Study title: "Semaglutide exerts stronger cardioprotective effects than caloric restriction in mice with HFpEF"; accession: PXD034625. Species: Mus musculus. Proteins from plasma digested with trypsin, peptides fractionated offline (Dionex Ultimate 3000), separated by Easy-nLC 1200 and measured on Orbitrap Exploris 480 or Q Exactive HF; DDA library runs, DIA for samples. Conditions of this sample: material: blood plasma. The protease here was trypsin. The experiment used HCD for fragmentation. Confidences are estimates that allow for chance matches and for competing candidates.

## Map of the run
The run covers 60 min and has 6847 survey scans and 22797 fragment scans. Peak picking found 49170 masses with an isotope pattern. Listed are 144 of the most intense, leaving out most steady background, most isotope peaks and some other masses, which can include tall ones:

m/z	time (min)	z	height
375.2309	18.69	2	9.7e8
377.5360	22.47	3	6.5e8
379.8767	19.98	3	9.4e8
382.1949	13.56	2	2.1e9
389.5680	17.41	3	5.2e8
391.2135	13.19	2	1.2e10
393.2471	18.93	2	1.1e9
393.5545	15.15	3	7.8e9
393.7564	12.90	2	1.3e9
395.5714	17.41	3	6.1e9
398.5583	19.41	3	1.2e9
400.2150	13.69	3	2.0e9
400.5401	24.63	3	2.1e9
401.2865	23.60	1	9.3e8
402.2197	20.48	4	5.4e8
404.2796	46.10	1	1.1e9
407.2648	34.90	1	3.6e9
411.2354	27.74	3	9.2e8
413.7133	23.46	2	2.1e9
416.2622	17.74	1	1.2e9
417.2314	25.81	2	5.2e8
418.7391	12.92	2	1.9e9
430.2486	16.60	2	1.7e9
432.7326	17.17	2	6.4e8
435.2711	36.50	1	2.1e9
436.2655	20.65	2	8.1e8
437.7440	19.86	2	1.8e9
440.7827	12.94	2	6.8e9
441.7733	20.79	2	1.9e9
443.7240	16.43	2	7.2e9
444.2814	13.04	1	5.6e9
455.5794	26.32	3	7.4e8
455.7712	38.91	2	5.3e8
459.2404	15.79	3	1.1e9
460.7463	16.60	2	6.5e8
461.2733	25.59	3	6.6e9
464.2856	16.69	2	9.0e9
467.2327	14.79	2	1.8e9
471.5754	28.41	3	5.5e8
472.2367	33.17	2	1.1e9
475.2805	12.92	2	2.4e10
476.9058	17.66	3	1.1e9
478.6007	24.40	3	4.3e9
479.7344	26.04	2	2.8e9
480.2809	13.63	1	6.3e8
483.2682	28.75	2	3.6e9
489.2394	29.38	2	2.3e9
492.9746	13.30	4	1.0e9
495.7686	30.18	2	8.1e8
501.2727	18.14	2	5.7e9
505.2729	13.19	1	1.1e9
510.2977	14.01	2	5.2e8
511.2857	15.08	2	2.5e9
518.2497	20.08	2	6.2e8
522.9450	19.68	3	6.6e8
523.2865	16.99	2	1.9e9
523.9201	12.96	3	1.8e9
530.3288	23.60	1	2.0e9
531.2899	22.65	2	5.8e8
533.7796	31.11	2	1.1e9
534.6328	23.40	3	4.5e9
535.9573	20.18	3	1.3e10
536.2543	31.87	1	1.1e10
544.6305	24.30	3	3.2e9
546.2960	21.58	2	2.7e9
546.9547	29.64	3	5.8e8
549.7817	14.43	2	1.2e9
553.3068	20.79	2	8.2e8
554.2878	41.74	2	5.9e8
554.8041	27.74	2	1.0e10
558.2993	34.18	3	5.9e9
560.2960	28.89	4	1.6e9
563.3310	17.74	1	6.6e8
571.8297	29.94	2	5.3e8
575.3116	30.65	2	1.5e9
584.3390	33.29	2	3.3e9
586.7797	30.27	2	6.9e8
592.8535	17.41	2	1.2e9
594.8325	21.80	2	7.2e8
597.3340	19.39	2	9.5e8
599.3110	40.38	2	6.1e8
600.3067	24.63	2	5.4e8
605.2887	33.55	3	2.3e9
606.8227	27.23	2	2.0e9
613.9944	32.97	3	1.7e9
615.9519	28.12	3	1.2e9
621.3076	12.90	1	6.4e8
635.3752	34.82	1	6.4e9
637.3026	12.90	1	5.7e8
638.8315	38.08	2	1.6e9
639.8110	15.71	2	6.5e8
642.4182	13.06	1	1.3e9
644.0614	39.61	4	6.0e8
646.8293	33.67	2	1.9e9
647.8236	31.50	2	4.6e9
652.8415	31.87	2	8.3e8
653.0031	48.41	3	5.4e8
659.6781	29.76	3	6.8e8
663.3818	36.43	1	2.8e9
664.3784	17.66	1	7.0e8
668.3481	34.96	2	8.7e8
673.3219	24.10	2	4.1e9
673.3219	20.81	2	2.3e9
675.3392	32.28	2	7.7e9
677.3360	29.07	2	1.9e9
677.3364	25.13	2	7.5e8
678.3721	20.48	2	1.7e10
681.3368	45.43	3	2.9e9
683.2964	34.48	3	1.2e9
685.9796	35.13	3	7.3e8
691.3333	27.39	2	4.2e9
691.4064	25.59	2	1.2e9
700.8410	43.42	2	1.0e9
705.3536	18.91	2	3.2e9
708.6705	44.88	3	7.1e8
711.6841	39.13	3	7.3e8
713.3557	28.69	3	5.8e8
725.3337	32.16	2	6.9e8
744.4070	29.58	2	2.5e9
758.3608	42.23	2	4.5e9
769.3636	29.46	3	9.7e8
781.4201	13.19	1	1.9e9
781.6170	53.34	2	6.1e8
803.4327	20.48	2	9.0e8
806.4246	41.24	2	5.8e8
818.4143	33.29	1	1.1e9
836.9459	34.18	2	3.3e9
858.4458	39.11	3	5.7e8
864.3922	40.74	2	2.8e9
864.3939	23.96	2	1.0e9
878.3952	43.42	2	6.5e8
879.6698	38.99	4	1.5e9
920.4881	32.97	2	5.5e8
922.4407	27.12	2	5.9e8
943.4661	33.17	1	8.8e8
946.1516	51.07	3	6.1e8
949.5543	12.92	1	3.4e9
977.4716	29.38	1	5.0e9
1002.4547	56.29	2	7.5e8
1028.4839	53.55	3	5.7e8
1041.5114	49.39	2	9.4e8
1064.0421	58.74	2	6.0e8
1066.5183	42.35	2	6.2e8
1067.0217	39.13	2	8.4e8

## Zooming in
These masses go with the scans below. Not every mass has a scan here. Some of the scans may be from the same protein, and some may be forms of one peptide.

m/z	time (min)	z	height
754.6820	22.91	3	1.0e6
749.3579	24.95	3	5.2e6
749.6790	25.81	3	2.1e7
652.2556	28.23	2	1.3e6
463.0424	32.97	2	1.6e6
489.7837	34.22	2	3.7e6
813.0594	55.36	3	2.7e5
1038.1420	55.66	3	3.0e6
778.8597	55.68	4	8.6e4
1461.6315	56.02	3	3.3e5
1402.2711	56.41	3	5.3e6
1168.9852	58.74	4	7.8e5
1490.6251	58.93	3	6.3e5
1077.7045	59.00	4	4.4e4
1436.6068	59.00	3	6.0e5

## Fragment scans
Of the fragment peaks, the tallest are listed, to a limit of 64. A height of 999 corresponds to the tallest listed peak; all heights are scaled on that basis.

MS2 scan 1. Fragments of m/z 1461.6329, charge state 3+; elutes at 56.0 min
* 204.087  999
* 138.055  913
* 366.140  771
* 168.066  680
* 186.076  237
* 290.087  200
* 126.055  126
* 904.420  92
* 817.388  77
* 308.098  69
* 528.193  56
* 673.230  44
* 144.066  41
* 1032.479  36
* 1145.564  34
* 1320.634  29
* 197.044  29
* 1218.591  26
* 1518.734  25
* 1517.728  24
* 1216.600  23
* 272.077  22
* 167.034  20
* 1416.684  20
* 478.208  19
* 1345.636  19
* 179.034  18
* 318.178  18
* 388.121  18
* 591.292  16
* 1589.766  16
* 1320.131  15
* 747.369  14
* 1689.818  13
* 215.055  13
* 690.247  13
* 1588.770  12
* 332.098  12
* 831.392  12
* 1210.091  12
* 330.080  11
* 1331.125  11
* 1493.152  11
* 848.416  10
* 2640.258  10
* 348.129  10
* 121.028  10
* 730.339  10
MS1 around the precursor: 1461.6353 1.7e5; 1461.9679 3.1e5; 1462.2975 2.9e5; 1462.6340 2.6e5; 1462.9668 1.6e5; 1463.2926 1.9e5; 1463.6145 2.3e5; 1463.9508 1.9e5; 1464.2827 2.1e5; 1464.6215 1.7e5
Match: SLGEVNFTATAEALQSPELC[+57.0215]GNK, glycosylated (about 1947 Da of glycan, composition uncertain)
Estimated confidence: 90%
Alternative assignments: none in contention
Protein: Pregnancy zone protein (Pzp, Q61838)
Assignments: 138.055 = HexNAc fragment oxonium | 144.066 = HexNAc fragment oxonium | 168.066 = HexNAc-2H2O oxonium | 186.076 = HexNAc-H2O oxonium | 204.087 = HexNAc oxonium | 318.178 = y3 | 366.140 = HexHexNAc oxonium | 478.208 = y4 | 528.193 = Hex2HexNAc oxonium | 591.292 = y5 | 730.339 = b7-NH3 | 747.369 = b7 | 817.388 = y7 | 831.392 = b8-NH3 | 848.416 = b8 | 904.420 = y8 | 1032.479 = y9 | 1145.564 = y10 | 1216.600 = y11 | 1218.591 = Y0++ | 1320.131 = Y1++ | 1320.634 = Y1++ 13C | 1345.636 = y12 | 1416.684 = y13 | 1517.728 = y14 | 1518.734 = y14 13C | 1588.770 = y15 | 1589.766 = y15 13C | 1689.818 = y16

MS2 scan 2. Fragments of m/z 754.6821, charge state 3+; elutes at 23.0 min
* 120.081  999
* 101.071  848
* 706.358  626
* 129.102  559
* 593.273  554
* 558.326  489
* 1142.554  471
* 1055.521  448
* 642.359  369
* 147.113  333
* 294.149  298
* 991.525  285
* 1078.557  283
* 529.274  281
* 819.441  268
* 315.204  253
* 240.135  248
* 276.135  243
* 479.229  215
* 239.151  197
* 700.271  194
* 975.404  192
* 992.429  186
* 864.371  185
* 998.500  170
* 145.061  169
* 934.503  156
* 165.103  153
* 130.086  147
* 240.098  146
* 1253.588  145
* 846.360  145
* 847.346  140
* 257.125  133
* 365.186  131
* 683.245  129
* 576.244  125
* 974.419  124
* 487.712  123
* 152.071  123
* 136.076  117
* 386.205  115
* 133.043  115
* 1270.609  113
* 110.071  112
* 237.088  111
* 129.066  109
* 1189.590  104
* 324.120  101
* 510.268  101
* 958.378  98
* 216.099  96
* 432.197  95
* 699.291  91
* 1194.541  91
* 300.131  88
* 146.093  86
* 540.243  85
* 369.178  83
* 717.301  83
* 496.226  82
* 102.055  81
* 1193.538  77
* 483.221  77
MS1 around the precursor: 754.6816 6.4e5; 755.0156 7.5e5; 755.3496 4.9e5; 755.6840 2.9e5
Match: QKENGC[+57.0215]FQQSGYLLNNAM[+31.9898]K
Estimated confidence: 35%
Alternative assignments: none in contention
Protein: Pregnancy zone protein (Pzp, Q61838), if the peptide is right
Assignments: 101.071 = a1 | 102.055 = Imm-E | 120.081 = b2-H2O++ | 129.102 = y1-H2O | 130.086 = y1-NH3 | 133.043 = Imm-C(cam) | 136.076 = Imm-Y | 145.061 = int SG | 147.113 = y1 | 216.099 = int QS | 239.151 = b2-H2O | 240.135 = b2-NH3 | 257.125 = int QQ | 276.135 = int FQ | 300.131 = int NNA | 369.178 = b3-NH3 | 386.205 = b3 | 483.221 = b4-NH3 | 487.712 = b8-H2O++ | 540.243 = b5-NH3 | 699.291 = b6-H2O | 700.271 = b6-NH3 | 717.301 = b6 | 846.360 = b7-H2O | 847.346 = b7-NH3 | 864.371 = b7 | 974.419 = b8-H2O | 975.404 = b8-NH3 | 992.429 = b8 | 998.500 = y8 | 1055.521 = y9 | 1142.554 = y10 | 1253.588 = y11-NH3 | 1270.609 = y11

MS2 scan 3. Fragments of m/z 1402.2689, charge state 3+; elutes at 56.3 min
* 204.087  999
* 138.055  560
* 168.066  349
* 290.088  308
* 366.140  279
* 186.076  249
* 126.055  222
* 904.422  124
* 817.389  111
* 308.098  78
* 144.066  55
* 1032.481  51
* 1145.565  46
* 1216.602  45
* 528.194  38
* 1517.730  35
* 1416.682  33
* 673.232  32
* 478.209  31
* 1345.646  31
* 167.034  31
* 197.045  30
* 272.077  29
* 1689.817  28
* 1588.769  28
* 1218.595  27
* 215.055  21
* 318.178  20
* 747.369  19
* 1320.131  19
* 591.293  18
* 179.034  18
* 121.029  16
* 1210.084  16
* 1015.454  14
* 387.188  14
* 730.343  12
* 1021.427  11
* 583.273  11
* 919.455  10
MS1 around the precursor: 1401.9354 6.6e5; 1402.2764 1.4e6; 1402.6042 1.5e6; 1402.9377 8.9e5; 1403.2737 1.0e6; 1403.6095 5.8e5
Match: SLGEVN[+1767.6191]FTATAEALQSPELC[+57.0215]GNK as its M+1 isotope
Estimated confidence: 90%
Alternative assignments: none in contention
Protein: Pregnancy zone protein (Pzp, Q61838)
Assignments: 138.055 = HexNAc fragment oxonium | 144.066 = HexNAc fragment oxonium | 168.066 = HexNAc-2H2O oxonium | 186.076 = HexNAc-H2O oxonium | 204.087 = HexNAc oxonium | 290.088 = NeuGc-H2O oxonium | 308.098 = NeuGc oxonium | 318.178 = y3 | 366.140 = HexHexNAc oxonium | 387.188 = b4 | 478.209 = y4 | 528.194 = Hex2HexNAc oxonium | 583.273 = b6-NH3 | 591.293 = y5 | 730.343 = b7-NH3 | 747.369 = b7 | 817.389 = y7 | 904.422 = y8 | 919.455 = b9 | 1015.454 = y9-NH3 | 1032.481 = y9 | 1145.565 = y10 | 1216.602 = y11 | 1218.595 = Y0++ | 1320.131 = Y1++ | 1345.646 = y12 | 1416.682 = y13 | 1517.730 = y14 | 1588.769 = y15 | 1689.817 = y16

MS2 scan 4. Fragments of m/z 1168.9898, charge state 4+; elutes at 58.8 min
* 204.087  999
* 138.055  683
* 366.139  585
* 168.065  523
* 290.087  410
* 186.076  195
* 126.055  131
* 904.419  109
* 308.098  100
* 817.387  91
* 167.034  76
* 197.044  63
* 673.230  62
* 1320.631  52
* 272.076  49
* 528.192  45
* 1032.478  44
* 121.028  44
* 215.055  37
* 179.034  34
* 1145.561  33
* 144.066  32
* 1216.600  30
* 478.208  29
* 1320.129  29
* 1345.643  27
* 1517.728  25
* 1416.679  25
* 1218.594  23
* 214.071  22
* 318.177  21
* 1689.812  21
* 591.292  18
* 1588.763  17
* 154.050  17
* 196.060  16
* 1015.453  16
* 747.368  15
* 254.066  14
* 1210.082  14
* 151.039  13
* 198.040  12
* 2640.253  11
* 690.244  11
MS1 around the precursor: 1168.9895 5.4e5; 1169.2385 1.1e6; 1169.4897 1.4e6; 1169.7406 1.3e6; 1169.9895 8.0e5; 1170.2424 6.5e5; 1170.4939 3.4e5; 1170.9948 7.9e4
Match: SLGEVN[+2236.7623]FTATAEALQSPELC[+57.0215]GNK
Estimated confidence: 90%
Alternative assignments: none in contention
Protein: Pregnancy zone protein (Pzp, Q61838)
Assignments: 138.055 = HexNAc fragment oxonium | 144.066 = HexNAc fragment oxonium | 168.065 = HexNAc-2H2O oxonium | 186.076 = HexNAc-H2O oxonium | 204.087 = HexNAc oxonium | 290.087 = NeuGc-H2O oxonium | 308.098 = NeuGc oxonium | 318.177 = y3 | 366.139 = HexHexNAc oxonium | 478.208 = y4 | 528.192 = Hex2HexNAc oxonium | 591.292 = y5 | 747.368 = b7 | 817.387 = y7 | 904.419 = y8 | 1015.453 = y9-NH3 | 1032.478 = y9 | 1145.561 = y10 | 1216.600 = y11 | 1218.594 = Y0++ | 1320.129 = Y1++ | 1320.631 = Y1++ 13C | 1345.643 = y12 | 1416.679 = y13 | 1517.728 = y14 | 1588.763 = y15 | 1689.812 = y16

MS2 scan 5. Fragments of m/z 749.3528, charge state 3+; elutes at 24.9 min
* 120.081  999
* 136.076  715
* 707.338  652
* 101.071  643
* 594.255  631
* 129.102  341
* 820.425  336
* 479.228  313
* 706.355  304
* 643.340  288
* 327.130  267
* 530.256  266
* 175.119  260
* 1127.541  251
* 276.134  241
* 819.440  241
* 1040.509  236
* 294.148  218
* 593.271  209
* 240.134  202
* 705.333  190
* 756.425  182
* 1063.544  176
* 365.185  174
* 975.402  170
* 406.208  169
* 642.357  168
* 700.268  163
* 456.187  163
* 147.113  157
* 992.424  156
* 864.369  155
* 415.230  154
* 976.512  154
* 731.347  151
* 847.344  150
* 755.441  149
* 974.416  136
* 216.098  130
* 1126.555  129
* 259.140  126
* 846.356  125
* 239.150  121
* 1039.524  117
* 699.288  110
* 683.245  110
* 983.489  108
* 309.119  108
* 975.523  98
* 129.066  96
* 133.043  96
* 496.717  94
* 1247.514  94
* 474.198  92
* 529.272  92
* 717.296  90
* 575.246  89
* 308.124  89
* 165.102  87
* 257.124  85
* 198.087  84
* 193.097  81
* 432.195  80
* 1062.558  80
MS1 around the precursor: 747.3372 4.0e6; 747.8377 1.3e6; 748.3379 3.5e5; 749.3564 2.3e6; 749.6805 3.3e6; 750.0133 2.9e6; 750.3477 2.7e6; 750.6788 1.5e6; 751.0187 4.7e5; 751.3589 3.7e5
Match: QKENGC[+57.0215]FQQSGYLLNNAM[+15.9949]K
Estimated confidence: 99%
Alternative assignments: none in contention
Protein: Pregnancy zone protein (Pzp, Q61838)
Assignments: 101.071 = a1 | 120.081 = b2-H2O++ | 129.102 = y1-H2O | 133.043 = Imm-C(cam) | 136.076 = Imm-Y | 147.113 = y1 | 198.087 = int QS-H2O | 216.098 = int QS | 239.150 = b2-H2O | 240.134 = b2-NH3 | 257.124 = int QQ | 276.134 = int FQ | 294.148 = y2 | 308.124 = int SGY | 365.185 = y3 | 415.230 = y4-CH4SO | 479.228 = y4 | 496.717 = b8++ | 529.272 = y5-CH4SO | 593.271 = y5 | 642.357 = y6-CH4SO | 699.288 = b6-H2O | 700.268 = b6-NH3 | 706.355 = y6 | 717.296 = b6 | 755.441 = y7-CH4SO | 819.440 = y7 | 846.356 = b7-H2O | 847.344 = b7-NH3 | 864.369 = b7 | 974.416 = b8-H2O | 975.402 = b8-NH3 | 975.523 = y9-CH4SO | 992.424 = b8 | 1039.524 = y9 | 1062.558 = y10-CH4SO | 1126.555 = y10 | 1247.514 = b11-NH3

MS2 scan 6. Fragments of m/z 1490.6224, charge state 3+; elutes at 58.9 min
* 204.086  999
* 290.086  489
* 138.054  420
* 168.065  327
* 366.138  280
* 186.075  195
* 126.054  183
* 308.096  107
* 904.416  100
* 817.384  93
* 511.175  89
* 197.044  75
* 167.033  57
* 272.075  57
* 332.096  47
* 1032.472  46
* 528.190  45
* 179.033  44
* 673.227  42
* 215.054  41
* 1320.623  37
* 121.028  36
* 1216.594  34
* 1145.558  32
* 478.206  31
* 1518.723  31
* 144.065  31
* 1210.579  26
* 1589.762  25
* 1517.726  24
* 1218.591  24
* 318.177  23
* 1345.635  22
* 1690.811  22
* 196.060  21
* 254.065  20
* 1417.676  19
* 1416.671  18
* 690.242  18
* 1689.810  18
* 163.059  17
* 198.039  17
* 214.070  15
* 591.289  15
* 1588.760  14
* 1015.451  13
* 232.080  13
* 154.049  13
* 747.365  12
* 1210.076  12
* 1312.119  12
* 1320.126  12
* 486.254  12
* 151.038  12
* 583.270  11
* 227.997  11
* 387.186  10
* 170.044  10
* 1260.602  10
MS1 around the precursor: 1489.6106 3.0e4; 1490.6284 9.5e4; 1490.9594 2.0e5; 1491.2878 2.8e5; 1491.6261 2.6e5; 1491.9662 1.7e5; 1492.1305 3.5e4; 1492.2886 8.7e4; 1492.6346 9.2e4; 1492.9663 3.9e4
Match: SLGEVN[+2033.6829]FTATAEALQSPELC[+57.0215]GNK
Estimated confidence: 90%
Alternative assignments: none in contention
Protein: Pregnancy zone protein (Pzp, Q61838)
Assignments: 138.054 = HexNAc fragment oxonium | 144.065 = HexNAc fragment oxonium | 168.065 = HexNAc-2H2O oxonium | 186.075 = HexNAc-H2O oxonium | 204.086 = HexNAc oxonium | 290.086 = NeuGc-H2O oxonium | 308.096 = NeuGc oxonium | 318.177 = y3 | 366.138 = HexHexNAc oxonium | 387.186 = b4 | 478.206 = y4 | 486.254 = b5 | 528.190 = Hex2HexNAc oxonium | 583.270 = b6-NH3 | 591.289 = y5 | 747.365 = b7 | 817.384 = y7 | 904.416 = y8 | 1015.451 = y9-NH3 | 1032.472 = y9 | 1145.558 = y10 | 1216.594 = y11 | 1218.591 = Y0++ | 1320.126 = Y1++ | 1320.623 = Y1++ 13C | 1345.635 = y12 | 1416.671 = y13 | 1417.676 = y13 13C | 1517.726 = y14 | 1518.723 = y14 13C | 1588.760 = y15 | 1589.762 = y15 13C | 1689.810 = y16 | 1690.811 = y16 13C

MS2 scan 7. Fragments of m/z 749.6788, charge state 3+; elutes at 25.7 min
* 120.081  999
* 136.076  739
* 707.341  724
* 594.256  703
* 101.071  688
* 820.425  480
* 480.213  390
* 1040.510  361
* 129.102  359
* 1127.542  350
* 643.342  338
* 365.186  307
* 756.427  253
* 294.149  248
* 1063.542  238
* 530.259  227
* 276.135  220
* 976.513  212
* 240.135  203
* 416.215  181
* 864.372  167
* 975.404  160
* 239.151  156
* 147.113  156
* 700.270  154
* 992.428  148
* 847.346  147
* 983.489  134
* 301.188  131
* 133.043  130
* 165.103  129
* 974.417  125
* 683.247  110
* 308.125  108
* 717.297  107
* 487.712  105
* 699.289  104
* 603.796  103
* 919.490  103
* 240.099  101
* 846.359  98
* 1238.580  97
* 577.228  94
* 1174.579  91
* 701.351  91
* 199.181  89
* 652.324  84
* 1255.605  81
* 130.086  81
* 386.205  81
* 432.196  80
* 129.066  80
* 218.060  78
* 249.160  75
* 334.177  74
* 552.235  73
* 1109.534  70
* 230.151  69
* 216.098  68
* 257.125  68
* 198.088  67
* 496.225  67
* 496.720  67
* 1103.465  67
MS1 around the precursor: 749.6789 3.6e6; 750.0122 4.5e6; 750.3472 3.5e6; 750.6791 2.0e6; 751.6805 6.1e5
Against scan 5, the neutral mass is about 0.98 Da heavier. The peaks in common include scan 5's b6, b7, b8, b8++, y1, y2 and y3. Moved by the same mass: that scan's y4 to 480.213, y5 to 594.256, y6 to 707.341, y7 to 820.425, y9 to 1040.510.
Match: QKENGC[+57.0215]FQQSGYLLNN[+0.9840]AM[+15.9949]K
Estimated confidence: 98%
Alternative assignments: none in contention
Protein: Pregnancy zone protein (Pzp, Q61838)
Assignments: 101.071 = a1 | 120.081 = b2-H2O++ | 129.102 = y1-H2O | 130.086 = y1-NH3 | 133.043 = Imm-C(cam) | 136.076 = Imm-Y | 147.113 = y1 | 198.088 = int QS-H2O | 216.098 = int QS | 218.060 = int GC[+57.0215] | 230.151 = y2-CH4SO | 239.151 = b2-H2O | 240.135 = b2-NH3 | 257.125 = int QQ | 276.135 = int FQ | 294.149 = y2 | 301.188 = y3-CH4SO | 308.125 = int SGY | 334.177 = int GYL | 365.186 = y3 | 386.205 = b3 | 416.215 = y4-CH4SO | 480.213 = y4 | 487.712 = b8-H2O++ | 496.720 = b8++ | 530.259 = y5-CH4SO | 552.235 = b9-NH3++ | 577.228 = y5-NH3 | 594.256 = y5 | 643.342 = y6-CH4SO | 699.289 = b6-H2O | 700.270 = b6-NH3 | 707.341 = y6 | 717.297 = b6 | 756.427 = y7-CH4SO | 820.425 = y7 | 846.359 = b7-H2O | 847.346 = b7-NH3 | 864.372 = b7 | 919.490 = y8-CH4SO | 974.417 = b8-H2O | 975.404 = b8-NH3 | 976.513 = y9-CH4SO | 983.489 = y8 | 992.428 = b8 | 1040.510 = y9 | 1063.542 = y10-CH4SO | 1103.465 = b9-NH3 | 1109.534 = y10-H2O | 1127.542 = y10 | 1238.580 = y11-NH3 | 1255.605 = y11

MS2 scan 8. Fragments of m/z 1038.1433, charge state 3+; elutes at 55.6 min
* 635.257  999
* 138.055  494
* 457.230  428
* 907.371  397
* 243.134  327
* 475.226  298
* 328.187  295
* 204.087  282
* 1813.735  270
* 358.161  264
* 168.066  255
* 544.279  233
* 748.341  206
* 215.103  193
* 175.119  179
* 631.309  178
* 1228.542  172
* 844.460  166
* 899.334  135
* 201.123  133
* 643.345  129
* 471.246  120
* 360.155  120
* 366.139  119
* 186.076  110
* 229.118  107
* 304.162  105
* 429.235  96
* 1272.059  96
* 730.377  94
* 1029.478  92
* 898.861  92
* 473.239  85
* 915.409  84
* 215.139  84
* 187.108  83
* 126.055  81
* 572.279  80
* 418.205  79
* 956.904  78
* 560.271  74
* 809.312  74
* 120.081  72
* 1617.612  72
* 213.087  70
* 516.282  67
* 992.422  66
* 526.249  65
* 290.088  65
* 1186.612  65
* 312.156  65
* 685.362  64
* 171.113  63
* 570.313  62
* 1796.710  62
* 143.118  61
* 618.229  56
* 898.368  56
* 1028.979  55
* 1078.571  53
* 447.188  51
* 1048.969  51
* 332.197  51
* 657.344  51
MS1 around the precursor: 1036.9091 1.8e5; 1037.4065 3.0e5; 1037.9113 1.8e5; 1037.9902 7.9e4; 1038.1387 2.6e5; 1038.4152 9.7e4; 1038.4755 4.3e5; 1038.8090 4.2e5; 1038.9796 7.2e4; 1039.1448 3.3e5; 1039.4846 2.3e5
Match: VDLEISPDFLAVPVGGHENSHC[+47.9847]IC[+57.0215]GNER
Estimated confidence: 90%
Alternative assignments: none in contention
Protein: Pregnancy zone protein (Pzp, Q61838)
Assignments: 120.081 = Imm-F | 143.118 = int AV-CO | 171.113 = int AV | 175.119 = y1 | 187.108 = a2 | 201.123 = int IS | 213.087 = int PD | 215.103 = b2 | 215.139 = int LE-CO | 229.118 = int DL | 243.134 = int LE | 304.162 = y2 | 328.187 = b3 | 332.197 = int FLA | 358.161 = int DLE | 360.155 = int PDF | 418.205 = y3 | 429.235 = a4 | 447.188 = int SPDF | 457.230 = b4 | 471.246 = int DLEI | 473.239 = int PDFL | 475.226 = y4 | 544.279 = int PDFLA | 570.313 = b5 | 618.229 = y5-NH3 | 635.257 = y5 | 643.345 = int PDFLAV | 657.344 = b6 | 748.341 = y6 | 809.312 = y14++ | 898.368 = y16-H2O++ | 898.861 = y16-NH3++ | 899.334 = y7 | 907.371 = y16++ | 956.904 = y17++ | 992.422 = y18++ | 1048.969 = y19++ | 1228.542 = y22++ | 1272.059 = y23++ | 1617.612 = y14 | 1796.710 = y16-NH3 | 1813.735 = y16

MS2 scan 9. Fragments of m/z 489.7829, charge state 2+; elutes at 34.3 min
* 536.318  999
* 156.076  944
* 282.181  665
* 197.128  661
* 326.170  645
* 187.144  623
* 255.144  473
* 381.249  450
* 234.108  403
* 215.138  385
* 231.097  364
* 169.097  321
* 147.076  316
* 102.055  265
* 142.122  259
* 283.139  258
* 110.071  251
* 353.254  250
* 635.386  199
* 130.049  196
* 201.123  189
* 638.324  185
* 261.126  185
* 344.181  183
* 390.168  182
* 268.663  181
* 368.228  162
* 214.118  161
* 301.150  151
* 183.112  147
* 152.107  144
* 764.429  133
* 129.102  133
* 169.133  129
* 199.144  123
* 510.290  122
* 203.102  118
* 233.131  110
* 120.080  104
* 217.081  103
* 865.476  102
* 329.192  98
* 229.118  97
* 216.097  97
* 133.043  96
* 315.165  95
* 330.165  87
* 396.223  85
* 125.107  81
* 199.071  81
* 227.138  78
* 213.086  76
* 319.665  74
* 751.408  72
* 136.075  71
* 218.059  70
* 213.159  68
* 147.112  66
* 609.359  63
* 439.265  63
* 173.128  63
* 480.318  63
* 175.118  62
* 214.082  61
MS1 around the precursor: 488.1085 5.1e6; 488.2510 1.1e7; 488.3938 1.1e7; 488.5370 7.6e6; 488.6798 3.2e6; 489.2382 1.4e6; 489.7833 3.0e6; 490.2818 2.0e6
Match: LTEVPALVH
Estimated confidence: 99%
Alternative assignments: none in contention
Protein: Pregnancy zone protein (Pzp, Q61838)
Assignments: 102.055 = Imm-E | 110.071 = Imm-H | 156.076 = y1 | 169.097 = int PA | 187.144 = a2 | 197.128 = b2-H2O | 201.123 = int EV-CO | 203.102 = int TE-CO | 213.086 = int TE-H2O | 213.159 = int LV | 215.138 = b2 | 229.118 = int EV | 231.097 = int TE | 255.144 = y2 | 268.663 = y5++ | 282.181 = int PAL | 326.170 = b3-H2O | 330.165 = int TEV | 344.181 = b3 | 368.228 = y3 | 381.249 = int VPAL | 439.265 = y4 | 536.318 = y5 | 635.386 = y6 | 764.429 = y7 | 865.476 = y8

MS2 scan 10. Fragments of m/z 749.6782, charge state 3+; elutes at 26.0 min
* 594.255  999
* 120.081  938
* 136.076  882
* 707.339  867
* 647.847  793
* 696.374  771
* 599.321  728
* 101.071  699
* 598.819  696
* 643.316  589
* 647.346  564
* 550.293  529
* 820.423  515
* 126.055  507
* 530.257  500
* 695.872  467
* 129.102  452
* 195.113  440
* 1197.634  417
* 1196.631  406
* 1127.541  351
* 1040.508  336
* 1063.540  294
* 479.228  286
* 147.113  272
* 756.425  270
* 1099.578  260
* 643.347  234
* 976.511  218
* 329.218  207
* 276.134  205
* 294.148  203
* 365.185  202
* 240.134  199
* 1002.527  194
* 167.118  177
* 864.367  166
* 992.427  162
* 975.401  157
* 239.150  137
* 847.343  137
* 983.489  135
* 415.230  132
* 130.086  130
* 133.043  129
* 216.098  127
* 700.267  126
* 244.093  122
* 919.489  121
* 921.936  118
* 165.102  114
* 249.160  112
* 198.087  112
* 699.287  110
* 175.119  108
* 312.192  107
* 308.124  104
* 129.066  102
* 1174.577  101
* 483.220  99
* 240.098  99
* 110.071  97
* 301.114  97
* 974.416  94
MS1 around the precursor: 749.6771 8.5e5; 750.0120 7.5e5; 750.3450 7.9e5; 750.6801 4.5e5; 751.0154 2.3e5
The same precursor as scan 7 and at about the same time. A modification may sit on another residue here, which would move the fragments between the two sites. Shared peaks include that scan's y2, y3, y5, y6, y7, y8, y9 and y10.
Match: QKENGC[+57.0215]FQQSGYLLN[+0.9840]NAM[+15.9949]K
Estimated confidence: 95%
Alternative assignments: none in contention
Protein: Pregnancy zone protein (Pzp, Q61838)
Assignments: 101.071 = a1 | 120.081 = b2-H2O++ | 129.102 = y1-H2O | 130.086 = y1-NH3 | 133.043 = Imm-C(cam) | 136.076 = Imm-Y | 147.113 = y1 | 198.087 = int QS-H2O | 216.098 = int QS | 239.150 = b2-H2O | 240.134 = b2-NH3 | 244.093 = int EN | 276.134 = int FQ | 294.148 = y2 | 301.114 = int ENG | 308.124 = int SGY | 365.185 = y3 | 415.230 = y4-CH4SO | 479.228 = y4 | 483.220 = b4-NH3 | 530.257 = y5-CH4SO | 594.255 = y5 | 699.287 = b6-H2O | 700.267 = b6-NH3 | 707.339 = y6 | 756.425 = y7-CH4SO | 820.423 = y7 | 847.343 = b7-NH3 | 864.367 = b7 | 919.489 = y8-CH4SO | 974.416 = b8-H2O | 975.401 = b8-NH3 | 976.511 = y9-CH4SO | 983.489 = y8 | 992.427 = b8 | 1040.508 = y9 | 1063.540 = y10-CH4SO | 1127.541 = y10

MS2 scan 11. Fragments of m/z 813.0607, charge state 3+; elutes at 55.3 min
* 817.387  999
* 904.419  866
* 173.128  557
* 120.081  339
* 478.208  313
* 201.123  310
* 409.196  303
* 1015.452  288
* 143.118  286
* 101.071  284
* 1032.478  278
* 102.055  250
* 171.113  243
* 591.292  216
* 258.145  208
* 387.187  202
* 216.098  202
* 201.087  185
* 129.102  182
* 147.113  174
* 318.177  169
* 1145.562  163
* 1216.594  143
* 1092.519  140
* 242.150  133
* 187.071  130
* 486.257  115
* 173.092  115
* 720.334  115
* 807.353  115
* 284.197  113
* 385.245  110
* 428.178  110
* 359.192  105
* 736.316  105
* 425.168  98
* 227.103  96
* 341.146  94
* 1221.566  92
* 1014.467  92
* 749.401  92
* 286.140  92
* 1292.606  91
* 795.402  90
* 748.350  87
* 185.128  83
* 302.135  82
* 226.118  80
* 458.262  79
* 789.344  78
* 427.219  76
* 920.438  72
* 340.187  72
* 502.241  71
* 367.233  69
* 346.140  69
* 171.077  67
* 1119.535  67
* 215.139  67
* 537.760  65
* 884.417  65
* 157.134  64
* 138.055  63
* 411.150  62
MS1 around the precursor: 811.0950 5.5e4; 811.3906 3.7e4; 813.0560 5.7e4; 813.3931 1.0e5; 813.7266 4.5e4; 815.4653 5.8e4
Match: SLGEVN[+0.9840]FTATAEALQSPELC[+57.0215]GNK
Estimated confidence: 95%
Alternative assignments: none in contention
Protein: Pregnancy zone protein (Pzp, Q61838)
Assignments: 101.071 = Imm-Q | 102.055 = Imm-E | 120.081 = Imm-F | 129.102 = y1-H2O | 143.118 = int LG-CO | 147.113 = y1 | 157.134 = int AL-CO | 171.113 = int LG | 173.092 = int TA | 173.128 = a2 | 185.128 = int AL | 187.071 = int GE | 201.087 = int AE | 201.123 = b2 | 216.098 = int QS | 227.103 = int PE | 242.150 = int LQ | 258.145 = b3 | 286.140 = int GEV | 302.135 = int TAE | 318.177 = y3 | 340.187 = int PEL | 359.192 = a4 | 387.187 = b4 | 409.196 = y7++ | 427.219 = int SPEL | 458.262 = a5 | 478.208 = y4 | 486.257 = b5 | 591.292 = y5 | 720.334 = y6 | 748.350 = b7 | 817.387 = y7 | 904.419 = y8 | 920.438 = b9 | 1014.467 = y9-H2O | 1015.452 = y9-NH3 | 1032.478 = y9 | 1092.519 = b11 | 1145.562 = y10 | 1216.594 = y11 | 1221.566 = b12 | 1292.606 = b13

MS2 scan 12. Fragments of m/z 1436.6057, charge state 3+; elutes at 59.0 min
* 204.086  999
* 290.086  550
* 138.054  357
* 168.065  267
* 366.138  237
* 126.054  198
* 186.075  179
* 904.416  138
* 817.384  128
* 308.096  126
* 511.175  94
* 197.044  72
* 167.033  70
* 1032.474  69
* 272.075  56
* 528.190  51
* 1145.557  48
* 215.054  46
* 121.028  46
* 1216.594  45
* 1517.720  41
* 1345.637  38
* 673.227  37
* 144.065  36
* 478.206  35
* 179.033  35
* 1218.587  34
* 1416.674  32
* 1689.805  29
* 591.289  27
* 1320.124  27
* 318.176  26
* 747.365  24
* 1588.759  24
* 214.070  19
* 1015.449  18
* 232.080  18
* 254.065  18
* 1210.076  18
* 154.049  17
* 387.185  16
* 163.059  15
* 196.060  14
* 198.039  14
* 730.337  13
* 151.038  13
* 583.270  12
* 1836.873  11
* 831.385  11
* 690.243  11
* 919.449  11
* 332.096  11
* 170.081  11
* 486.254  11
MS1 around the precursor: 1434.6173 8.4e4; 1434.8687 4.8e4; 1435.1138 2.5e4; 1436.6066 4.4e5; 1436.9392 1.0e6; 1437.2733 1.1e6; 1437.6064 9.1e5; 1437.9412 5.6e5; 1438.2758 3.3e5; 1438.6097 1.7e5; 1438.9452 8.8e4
Match: SLGEVN[+1871.6301]FTATAEALQSPELC[+57.0215]GNK
Estimated confidence: 90%
Alternative assignments: none in contention
Protein: Pregnancy zone protein (Pzp, Q61838)
Assignments: 138.054 = HexNAc fragment oxonium | 144.065 = HexNAc fragment oxonium | 168.065 = HexNAc-2H2O oxonium | 186.075 = HexNAc-H2O oxonium | 204.086 = HexNAc oxonium | 290.086 = NeuGc-H2O oxonium | 308.096 = NeuGc oxonium | 318.176 = y3 | 366.138 = HexHexNAc oxonium | 387.185 = b4 | 478.206 = y4 | 486.254 = b5 | 528.190 = Hex2HexNAc oxonium | 583.270 = b6-NH3 | 591.289 = y5 | 730.337 = b7-NH3 | 747.365 = b7 | 817.384 = y7 | 831.385 = b8-NH3 | 904.416 = y8 | 919.449 = b9 | 1015.449 = y9-NH3 | 1032.474 = y9 | 1145.557 = y10 | 1216.594 = y11 | 1218.587 = Y0++ | 1320.124 = Y1++ | 1345.637 = y12 | 1416.674 = y13 | 1517.720 = y14 | 1588.759 = y15 | 1689.805 = y16 | 1836.873 = y17

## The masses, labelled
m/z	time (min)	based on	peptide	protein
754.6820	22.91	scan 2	QKENGC[+57.0215]FQQSGYLLNNAM[+31.9898]K (only a guess)	Pzp, if the peptide is right
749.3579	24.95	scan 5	QKENGC[+57.0215]FQQSGYLLNNAM[+15.9949]K	Pzp
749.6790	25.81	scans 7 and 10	QKENGC[+57.0215]FQQSGYLLNN[+0.9840]AM[+15.9949]K	Pzp
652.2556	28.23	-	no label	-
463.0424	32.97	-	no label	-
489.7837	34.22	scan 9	LTEVPALVH	Pzp
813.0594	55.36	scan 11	SLGEVN[+0.9840]FTATAEALQSPELC[+57.0215]GNK	Pzp
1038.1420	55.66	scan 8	VDLEISPDFLAVPVGGHENSHC[+47.9847]IC[+57.0215]GNER	Pzp
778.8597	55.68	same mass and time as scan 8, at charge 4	VDLEISPDFLAVPVGGHENSHC[+47.9847]IC[+57.0215]GNER	Pzp
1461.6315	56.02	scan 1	SLGEVNFTATAEALQSPELC[+57.0215]GNK carrying about 1947 Da of N-glycan of unsettled composition	Pzp
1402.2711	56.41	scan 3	SLGEVN[+1767.6191]FTATAEALQSPELC[+57.0215]GNK as its M+1 isotope	Pzp
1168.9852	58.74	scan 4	SLGEVN[+2236.7623]FTATAEALQSPELC[+57.0215]GNK	Pzp
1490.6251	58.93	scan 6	SLGEVN[+2033.6829]FTATAEALQSPELC[+57.0215]GNK	Pzp
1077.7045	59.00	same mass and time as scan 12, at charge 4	SLGEVN[+1871.6301]FTATAEALQSPELC[+57.0215]GNK	Pzp
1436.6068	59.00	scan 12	SLGEVN[+1871.6301]FTATAEALQSPELC[+57.0215]GNK	Pzp

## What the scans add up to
- Scans 1, 3, 4, 5, 6, 7, 8, 9, 10, 11 and 12: 4 peptides of Pregnancy zone protein (Pzp, Q61838). These scans cover residues 838-865, 876-907 and 1087-1105 of its 1495 residues. Scan 2 may belong here too.